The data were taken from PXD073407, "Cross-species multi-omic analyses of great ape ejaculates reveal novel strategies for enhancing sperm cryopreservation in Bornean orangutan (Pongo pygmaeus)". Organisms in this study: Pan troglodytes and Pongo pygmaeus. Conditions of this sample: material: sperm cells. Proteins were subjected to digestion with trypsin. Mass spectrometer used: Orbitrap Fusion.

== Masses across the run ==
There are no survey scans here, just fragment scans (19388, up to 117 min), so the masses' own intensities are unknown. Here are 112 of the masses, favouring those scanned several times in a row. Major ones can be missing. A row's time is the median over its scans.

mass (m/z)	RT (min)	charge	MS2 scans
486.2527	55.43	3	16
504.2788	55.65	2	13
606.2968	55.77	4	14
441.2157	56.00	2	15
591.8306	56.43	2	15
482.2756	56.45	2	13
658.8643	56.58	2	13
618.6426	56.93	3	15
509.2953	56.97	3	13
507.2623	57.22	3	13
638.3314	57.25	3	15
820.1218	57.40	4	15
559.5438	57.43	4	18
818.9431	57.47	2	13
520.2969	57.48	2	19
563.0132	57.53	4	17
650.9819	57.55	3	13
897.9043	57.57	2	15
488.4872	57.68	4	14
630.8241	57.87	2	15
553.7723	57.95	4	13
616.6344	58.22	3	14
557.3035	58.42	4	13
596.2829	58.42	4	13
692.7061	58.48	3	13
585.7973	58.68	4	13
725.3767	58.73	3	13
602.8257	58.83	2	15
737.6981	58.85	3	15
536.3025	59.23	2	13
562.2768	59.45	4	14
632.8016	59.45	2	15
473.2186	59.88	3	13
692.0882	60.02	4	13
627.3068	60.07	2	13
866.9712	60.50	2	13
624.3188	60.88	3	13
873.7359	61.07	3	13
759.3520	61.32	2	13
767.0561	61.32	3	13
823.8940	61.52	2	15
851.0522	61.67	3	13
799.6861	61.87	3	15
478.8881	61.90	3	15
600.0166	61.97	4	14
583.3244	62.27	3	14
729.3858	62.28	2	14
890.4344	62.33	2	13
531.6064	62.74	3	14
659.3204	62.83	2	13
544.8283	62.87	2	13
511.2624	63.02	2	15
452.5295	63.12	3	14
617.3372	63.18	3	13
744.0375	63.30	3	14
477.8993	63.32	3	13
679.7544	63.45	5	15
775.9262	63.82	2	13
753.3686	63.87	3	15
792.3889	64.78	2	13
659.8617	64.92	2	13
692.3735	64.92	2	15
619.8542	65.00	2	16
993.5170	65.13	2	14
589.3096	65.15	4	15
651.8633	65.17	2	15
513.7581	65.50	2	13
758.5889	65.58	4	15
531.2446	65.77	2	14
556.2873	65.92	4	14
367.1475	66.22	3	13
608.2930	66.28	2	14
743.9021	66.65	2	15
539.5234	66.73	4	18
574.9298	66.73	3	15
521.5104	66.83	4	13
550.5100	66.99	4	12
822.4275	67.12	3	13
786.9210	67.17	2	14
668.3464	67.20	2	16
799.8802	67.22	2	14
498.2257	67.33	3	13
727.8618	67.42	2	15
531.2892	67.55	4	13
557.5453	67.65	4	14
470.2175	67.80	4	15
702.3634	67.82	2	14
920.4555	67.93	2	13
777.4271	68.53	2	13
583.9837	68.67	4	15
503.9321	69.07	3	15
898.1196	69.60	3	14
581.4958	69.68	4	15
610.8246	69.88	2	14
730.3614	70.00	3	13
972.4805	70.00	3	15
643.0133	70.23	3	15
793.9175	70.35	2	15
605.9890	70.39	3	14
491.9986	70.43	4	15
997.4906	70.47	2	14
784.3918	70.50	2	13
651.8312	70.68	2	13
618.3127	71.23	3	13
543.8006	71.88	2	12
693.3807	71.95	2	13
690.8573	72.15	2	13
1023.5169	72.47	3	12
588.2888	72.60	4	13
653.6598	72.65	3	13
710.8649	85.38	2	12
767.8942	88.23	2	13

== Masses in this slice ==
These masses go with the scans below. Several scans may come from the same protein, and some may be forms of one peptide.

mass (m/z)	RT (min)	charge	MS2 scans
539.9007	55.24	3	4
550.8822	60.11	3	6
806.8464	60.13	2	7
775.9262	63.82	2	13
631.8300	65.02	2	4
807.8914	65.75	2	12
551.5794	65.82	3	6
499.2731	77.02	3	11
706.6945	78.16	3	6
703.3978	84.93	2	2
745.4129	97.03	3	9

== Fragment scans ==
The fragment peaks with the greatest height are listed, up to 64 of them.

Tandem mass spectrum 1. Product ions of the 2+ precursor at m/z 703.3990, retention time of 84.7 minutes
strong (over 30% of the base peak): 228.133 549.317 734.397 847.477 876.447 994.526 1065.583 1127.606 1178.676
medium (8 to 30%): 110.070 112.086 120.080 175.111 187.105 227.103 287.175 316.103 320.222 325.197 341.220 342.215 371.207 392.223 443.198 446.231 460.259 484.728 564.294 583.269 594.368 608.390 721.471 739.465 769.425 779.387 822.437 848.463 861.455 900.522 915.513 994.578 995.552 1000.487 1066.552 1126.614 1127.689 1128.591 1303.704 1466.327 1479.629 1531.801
Suggested sequence: LNLAFIANLFNR
Certainty: highly likely
Ions assigned:
ion	m/z
y4	549.32
y6 +AN	734.40
y7 +I	847.48
y9 +AF	1065.58
y10 +L	1178.68
b2 +LN	228.13
b3 +L	341.22
imm(R-NH3)	112.09
imm(F)	120.08

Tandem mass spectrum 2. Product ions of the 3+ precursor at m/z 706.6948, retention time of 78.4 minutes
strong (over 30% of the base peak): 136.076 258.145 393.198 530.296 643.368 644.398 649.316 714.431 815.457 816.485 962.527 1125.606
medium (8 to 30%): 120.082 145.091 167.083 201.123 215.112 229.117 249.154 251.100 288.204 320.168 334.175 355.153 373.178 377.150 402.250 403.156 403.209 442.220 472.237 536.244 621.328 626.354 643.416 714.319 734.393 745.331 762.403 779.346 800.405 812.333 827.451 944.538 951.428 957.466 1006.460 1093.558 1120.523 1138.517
Suggested sequence: IDSGLYLGSSYFTAIQNLR
Certainty: almost certain
Ions assigned:
ion	m/z
y2 +LR	288.20
y3 +N	402.25
y4 +Q	530.30
y6 +AI	714.43
y8 +FT	962.53
y9 +Y	1125.61
b2 +ID	229.12
b4 +SG	373.18
b6 +LY	649.32
b7 +L	762.40
y5-NH3	626.35
y8-H2O	944.54
a2	201.12
a6	621.33
int SY	251.10
int SGL	258.15
int GLY	334.18
imm(F)	120.08
imm(Y)	136.08

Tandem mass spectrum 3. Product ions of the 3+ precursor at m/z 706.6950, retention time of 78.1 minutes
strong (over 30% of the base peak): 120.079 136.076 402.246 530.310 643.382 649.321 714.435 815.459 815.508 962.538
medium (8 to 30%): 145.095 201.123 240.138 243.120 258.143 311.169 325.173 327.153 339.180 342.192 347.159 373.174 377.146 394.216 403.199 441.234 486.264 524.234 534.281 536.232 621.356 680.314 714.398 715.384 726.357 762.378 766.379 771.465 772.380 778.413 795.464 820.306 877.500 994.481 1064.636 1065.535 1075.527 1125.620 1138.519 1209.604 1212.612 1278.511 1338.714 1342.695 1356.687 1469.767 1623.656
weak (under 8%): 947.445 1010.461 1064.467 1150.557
Same precursor as scan 2 and at about the same time. Shared peaks include scan 2's b4, b6, y3, y4, y6, y8 and y9.
Suggested sequence: IDSGLYLGSSYFTAIQNLR
Certainty: almost certain
Ions assigned:
ion	m/z
y3 +NLR	402.25
y4 +Q	530.31
y5 +I	643.38
y6 +A	714.44
y7 +T	815.46
y8 +F	962.54
y9 +Y	1125.62
y12 +GSS	1356.69
y13 +L	1469.77
b4	373.17
b5 +L	486.26
b6 +Y	649.32
y18-NH3²⁺	994.48
b11-H2O	1138.52
a2	201.12
int SGL	258.14
imm(F)	120.08
imm(Y)	136.08

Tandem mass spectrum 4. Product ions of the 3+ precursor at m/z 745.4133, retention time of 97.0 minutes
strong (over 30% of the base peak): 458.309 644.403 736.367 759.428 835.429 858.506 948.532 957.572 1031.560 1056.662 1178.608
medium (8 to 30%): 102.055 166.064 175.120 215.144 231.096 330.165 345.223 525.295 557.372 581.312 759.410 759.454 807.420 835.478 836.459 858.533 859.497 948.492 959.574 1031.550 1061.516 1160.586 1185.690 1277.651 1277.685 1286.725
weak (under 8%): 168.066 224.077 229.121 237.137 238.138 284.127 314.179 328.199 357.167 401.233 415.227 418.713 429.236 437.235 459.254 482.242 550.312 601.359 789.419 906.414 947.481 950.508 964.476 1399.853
Suggested sequence: VHAELADVLTEVVVDSVLAVR
Certainty: almost certain
Ions assigned:
ion	m/z
y1 +R	175.12
y3 +AV	345.22
y4 +L	458.31
y5 +V	557.37
y6 +S	644.40
y7 +D	759.43
y8 +V	858.51
y9 +V	957.57
y10 +V	1056.66
y11 +E	1185.69
y12 +T	1286.73
b2 +VH	237.14
b7	736.37
b8 +V	835.43
b9 +L	948.53
b10²⁺ +T	525.30
b11 +E	1178.61
b12 +V	1277.69
y3-NH3	328.20
b10-H2O	1031.55
b11-H2O	1160.59
int EV	229.12
int TE	231.10
int TEV	330.17
int DVLT	429.24
imm(E)	102.06

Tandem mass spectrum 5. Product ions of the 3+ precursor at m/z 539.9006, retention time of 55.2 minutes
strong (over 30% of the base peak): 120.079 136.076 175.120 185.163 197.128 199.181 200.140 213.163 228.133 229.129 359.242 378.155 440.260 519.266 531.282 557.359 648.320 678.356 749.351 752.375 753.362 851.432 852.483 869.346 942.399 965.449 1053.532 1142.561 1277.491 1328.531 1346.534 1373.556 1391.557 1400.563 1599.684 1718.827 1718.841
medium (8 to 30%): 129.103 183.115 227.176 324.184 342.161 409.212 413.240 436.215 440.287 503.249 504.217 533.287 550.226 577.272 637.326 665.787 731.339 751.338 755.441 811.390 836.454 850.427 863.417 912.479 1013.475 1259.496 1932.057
Suggested sequence: NLLFNDNTEC(cam)LAR with a potassium ion in place of a proton (+37.956 Da); the site is not settled
Certainty: highly likely
Ions assigned:
ion	m/z
y1 +R	175.12
y3 +LA	359.24
y4 +C(cam)	519.27
y5 +E	648.32
y6 +T	749.35
y7 +N	863.42
y10 +FND(k)	1277.49
b2 +NL	228.13
b7	869.35
b10 +TEC(cam)	1259.50
y2-NH3	229.13
y6-H2O	731.34
y11-NH3	1373.56
a2	200.14
imm(F)	120.08

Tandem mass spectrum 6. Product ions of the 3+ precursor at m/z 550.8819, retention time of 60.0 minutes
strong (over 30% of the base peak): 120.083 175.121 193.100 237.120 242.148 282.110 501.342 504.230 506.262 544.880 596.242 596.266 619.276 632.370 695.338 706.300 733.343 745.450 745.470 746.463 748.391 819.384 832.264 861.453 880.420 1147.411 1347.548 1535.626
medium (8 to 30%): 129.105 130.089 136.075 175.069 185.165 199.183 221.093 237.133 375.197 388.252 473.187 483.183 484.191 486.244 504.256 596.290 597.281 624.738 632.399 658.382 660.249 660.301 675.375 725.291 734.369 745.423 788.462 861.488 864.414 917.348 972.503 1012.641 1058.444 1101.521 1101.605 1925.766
Suggested sequence: DSTVFEDLSDEAER and a calcium ion in place of two protons (+37.947 Da), position not fixed by the fragments
Certainty: highly likely
Ions assigned:
ion	m/z
y1 +R	175.12
y3 +AE	375.20
y5 +DE	619.28
y6 +S	706.30
y7 +L	819.38
y10²⁺ +FE(ca)D	624.74
y11 +V	1347.55
y13 +ST	1535.63
b7	832.26
b10 +LSD	1147.41
a2	175.07
prec-H2O³⁺	544.88
imm(F)	120.08

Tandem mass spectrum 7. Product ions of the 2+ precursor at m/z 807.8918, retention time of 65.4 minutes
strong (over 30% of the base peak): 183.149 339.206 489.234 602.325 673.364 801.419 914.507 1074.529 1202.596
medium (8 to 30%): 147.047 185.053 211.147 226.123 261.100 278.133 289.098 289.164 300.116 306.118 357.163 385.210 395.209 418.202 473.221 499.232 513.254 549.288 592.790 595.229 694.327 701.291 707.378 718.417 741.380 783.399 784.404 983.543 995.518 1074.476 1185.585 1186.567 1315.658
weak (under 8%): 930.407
Suggested sequence: DSPIQC(cam)IQAIAENR
Certainty: almost certain
Ions assigned:
ion	m/z
y2 +NR	289.16
y3 +E	418.20
y4 +A	489.23
y5 +I	602.33
y6 +A	673.36
y7 +Q	801.42
y8 +I	914.51
y9 +C(cam)	1074.53
y10 +Q	1202.60
y11 +I	1315.66
b3 +DSP	300.12
b6 +IQC(cam)	701.29
y7-H2O	783.40
y7-NH3	784.40
y10-NH3	1185.59
y10-H2O²⁺	592.79
y13-H2O²⁺	741.38
b2-H2O	185.05
int QC(cam)-CO	261.10
int QC(cam)	289.10
int AIAE	385.21
int PIQC(cam)	499.23

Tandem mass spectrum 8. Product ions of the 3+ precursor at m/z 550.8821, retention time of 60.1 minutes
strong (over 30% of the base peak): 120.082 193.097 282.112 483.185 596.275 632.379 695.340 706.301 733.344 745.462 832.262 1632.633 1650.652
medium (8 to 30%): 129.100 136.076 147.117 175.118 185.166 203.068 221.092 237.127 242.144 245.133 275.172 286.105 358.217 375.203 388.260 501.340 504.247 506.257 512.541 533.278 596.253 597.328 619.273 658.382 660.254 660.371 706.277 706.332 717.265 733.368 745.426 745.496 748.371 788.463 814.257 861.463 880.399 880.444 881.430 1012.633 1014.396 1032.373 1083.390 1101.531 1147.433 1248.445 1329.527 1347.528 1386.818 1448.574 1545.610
Same precursor as scan 6 and at about the same time. The peaks in common include that scan's b7, y1, y3, y5, y6 and y11.
Suggested sequence: DSTVFEDLSDEAER, carrying a calcium ion in place of two protons (+37.947 Da) at an undetermined site
Certainty: highly likely
Ions assigned:
ion	m/z
y1 +R	175.12
y3 +AE	375.20
y4 +E	504.25
y5 +D	619.27
y6 +S	706.30
y10	1248.45
y11 +V	1347.53
y12 +T	1448.57
y13³⁺ +S	512.54
b2 +DS	203.07
b7	832.26
b9 +LS	1032.37
y9-H2O	1083.39
y11-H2O	1329.53
b3-H2O	286.11
b7-H2O	814.26
imm(F)	120.08

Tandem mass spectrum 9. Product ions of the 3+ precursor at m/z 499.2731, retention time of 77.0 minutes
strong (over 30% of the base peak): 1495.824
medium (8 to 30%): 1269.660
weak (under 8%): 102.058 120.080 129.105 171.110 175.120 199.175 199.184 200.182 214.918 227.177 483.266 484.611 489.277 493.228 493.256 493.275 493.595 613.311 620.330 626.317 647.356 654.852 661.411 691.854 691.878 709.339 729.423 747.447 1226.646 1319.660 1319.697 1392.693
Suggested sequence: ILLDVARTSLQTK with a calcium ion in place of two protons (+37.947 Da); the site is not settled
Certainty: less likely
Ions assigned:
ion	m/z
y11	1269.66
y12²⁺ +L	691.88
b2 +IL	227.18
b4 +LD(ca)	493.23
y11-H2O²⁺	626.32
a2	199.18
prec-H2O³⁺	493.28
prec-NH3³⁺	493.60
prec	1495.82

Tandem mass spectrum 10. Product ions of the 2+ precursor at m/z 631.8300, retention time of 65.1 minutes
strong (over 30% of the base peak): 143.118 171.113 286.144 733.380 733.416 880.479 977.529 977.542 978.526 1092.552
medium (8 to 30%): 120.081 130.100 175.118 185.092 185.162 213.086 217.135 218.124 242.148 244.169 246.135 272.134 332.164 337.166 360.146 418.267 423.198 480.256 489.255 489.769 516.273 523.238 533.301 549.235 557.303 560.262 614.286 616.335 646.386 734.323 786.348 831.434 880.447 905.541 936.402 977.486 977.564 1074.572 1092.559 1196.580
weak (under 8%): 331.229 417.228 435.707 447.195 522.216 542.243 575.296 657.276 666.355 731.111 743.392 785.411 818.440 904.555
Suggested sequence: GIDPFSLDSLAK
Certainty: highly likely
Competing matches: GIDPFSLDALSK (less likely)
The evidence is split between these peptides.
Ions assigned (first sequence):
ion	m/z
y3 +LAK	331.23
y4 +S	418.27
y5 +D	533.30
y6 +L	646.39
y7 +S	733.42
y8 +F	880.48
y9 +P	977.53
y10 +D	1092.56
b2 +GI	171.11
b3 +D	286.14
y5-NH3	516.27
y9-H2O²⁺	480.26
a2	143.12
int DP-CO	185.09
int DP	213.09
imm(F)	120.08

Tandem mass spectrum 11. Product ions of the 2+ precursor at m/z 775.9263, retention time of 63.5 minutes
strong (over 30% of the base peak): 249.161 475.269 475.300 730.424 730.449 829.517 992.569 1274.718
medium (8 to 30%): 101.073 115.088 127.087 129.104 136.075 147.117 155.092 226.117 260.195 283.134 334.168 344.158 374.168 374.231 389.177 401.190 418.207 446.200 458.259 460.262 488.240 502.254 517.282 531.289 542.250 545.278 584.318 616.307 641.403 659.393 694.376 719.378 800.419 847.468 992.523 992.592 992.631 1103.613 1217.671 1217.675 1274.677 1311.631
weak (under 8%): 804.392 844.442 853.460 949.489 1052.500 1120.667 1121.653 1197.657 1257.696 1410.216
Suggested sequence: YLGPQYVAAITNLK
Certainty: highly likely
Ions assigned:
ion	m/z
y2 +LK	260.20
y7	730.45
y8 +V	829.52
y9 +Y	992.57
y11 +PQ	1217.68
y12 +G	1274.72
y1-H2O	129.10
y4-NH3	458.26
y6-H2O	641.40
y10-NH3	1103.61
y12-NH3	1257.70
b7-NH3	804.39
a2	249.16
int PQ	226.12
int GPQY	446.20
imm(Y)	136.08

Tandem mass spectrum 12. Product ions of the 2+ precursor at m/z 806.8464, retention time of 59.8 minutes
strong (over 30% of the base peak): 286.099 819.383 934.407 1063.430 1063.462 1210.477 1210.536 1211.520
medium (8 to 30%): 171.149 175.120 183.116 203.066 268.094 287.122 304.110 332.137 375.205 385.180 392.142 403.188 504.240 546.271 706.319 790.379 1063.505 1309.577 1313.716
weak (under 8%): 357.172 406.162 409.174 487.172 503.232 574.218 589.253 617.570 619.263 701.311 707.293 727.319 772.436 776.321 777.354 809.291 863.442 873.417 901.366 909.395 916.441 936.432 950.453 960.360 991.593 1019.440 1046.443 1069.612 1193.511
Relative to scan 6, this peptide measures about 37.95 Da lighter. Shared peaks include that scan's y1, y3, y5 and y7. Moved by the same mass: scan 6's y11 to 1309.58.
Suggested sequence: DSTVFEDLSDEAER
Certainty: almost certain
Ions assigned:
ion	m/z
y1 +R	175.12
y3 +AE	375.21
y4 +E	504.24
y5 +D	619.26
y7 +LS	819.38
y8 +D	934.41
y9 +E	1063.46
y10 +F	1210.54
y11 +V	1309.58
b2 +DS	203.07
b3 +T	304.11
b4 +V	403.19
y9-NH3	1046.44
y10-NH3	1193.51
b3-H2O	286.10
b7-H2O	776.32
int FED	392.14

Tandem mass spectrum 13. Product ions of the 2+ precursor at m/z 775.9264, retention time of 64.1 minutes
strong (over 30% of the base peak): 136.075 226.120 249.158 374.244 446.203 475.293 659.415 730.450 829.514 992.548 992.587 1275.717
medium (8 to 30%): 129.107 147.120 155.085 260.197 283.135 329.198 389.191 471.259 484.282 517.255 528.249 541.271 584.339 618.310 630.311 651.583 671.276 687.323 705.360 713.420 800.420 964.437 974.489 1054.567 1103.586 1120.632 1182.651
Same precursor as scan 11. Recurring here: scan 11's y2, y7, y8 and y9.
Suggested sequence: YLGPQYVAAITNLK
Certainty: almost certain
Ions assigned:
ion	m/z
y2 +LK	260.20
y3 +N	374.24
y4 +T	475.29
y6 +AI	659.42
y7 +A	730.45
y8 +V	829.51
y9 +Y	992.59
y10 +Q	1120.63
y7-NH3	713.42
b5-H2O	541.27
a2	249.16
int PQ	226.12
int GPQY	446.20
imm(Y)	136.08

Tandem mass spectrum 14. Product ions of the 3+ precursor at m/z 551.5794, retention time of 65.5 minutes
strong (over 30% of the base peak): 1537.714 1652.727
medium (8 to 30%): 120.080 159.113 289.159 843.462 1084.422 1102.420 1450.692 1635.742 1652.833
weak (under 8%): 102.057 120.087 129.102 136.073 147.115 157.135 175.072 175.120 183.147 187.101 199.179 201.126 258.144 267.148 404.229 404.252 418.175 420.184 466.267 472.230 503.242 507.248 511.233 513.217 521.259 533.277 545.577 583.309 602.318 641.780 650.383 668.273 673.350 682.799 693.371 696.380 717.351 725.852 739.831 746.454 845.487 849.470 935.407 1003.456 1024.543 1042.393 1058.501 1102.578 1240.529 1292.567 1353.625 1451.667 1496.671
Suggested sequence: unknown

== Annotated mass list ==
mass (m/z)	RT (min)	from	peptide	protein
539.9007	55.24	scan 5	NLLFNDNTEC(cam)LAR with a potassium ion in place of a proton (+37.956 Da) (unlocalised)	Lactotransferrin (A0A2J8PAE9)
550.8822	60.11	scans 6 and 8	DSTVFEDLSDEAER, carrying a calcium ion in place of two protons (+37.947 Da) at an undetermined site	Lactotransferrin (A0A2J8PAE9)
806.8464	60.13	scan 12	DSTVFEDLSDEAER	Lactotransferrin (A0A2J8PAE9)
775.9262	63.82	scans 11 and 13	YLGPQYVAAITNLK	Lactotransferrin (A0A2J8PAE9)
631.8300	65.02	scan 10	GIDPFSLDSLAK	CCT6B
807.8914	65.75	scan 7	DSPIQC(cam)IQAIAENR	Lactotransferrin (A0A2J8PAE9)
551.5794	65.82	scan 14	no label	-
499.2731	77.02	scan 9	ILLDVARTSLQTK plus a calcium ion in place of two protons (+37.947 Da), site not determined (only a guess)	CCT6B, if the peptide is right
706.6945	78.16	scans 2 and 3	IDSGLYLGSSYFTAIQNLR	Lactotransferrin (A0A2J8PAE9)
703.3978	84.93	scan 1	LNLAFIANLFNR	LCP1
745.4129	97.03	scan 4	VHAELADVLTEVVVDSVLAVR	CCT6B

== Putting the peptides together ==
- Scans 2, 3, 5, 6, 7, 8, 11, 12 and 13: 5 peptides of Lactotransferrin (CK820_G0005229, A0A2J8PAE9). These scans cover residues 71-84, 242-255, 345-363, 671-683 and 693-706 of its 722 residues.
- Scans 4 and 10: 2 peptides of Chaperonin containing TCP1 subunit 6B (CCT6B, A0A2I3SLB2). These scans cover residues 174-194 and 310-321 of its 553 residues. Scan 9 may belong here too.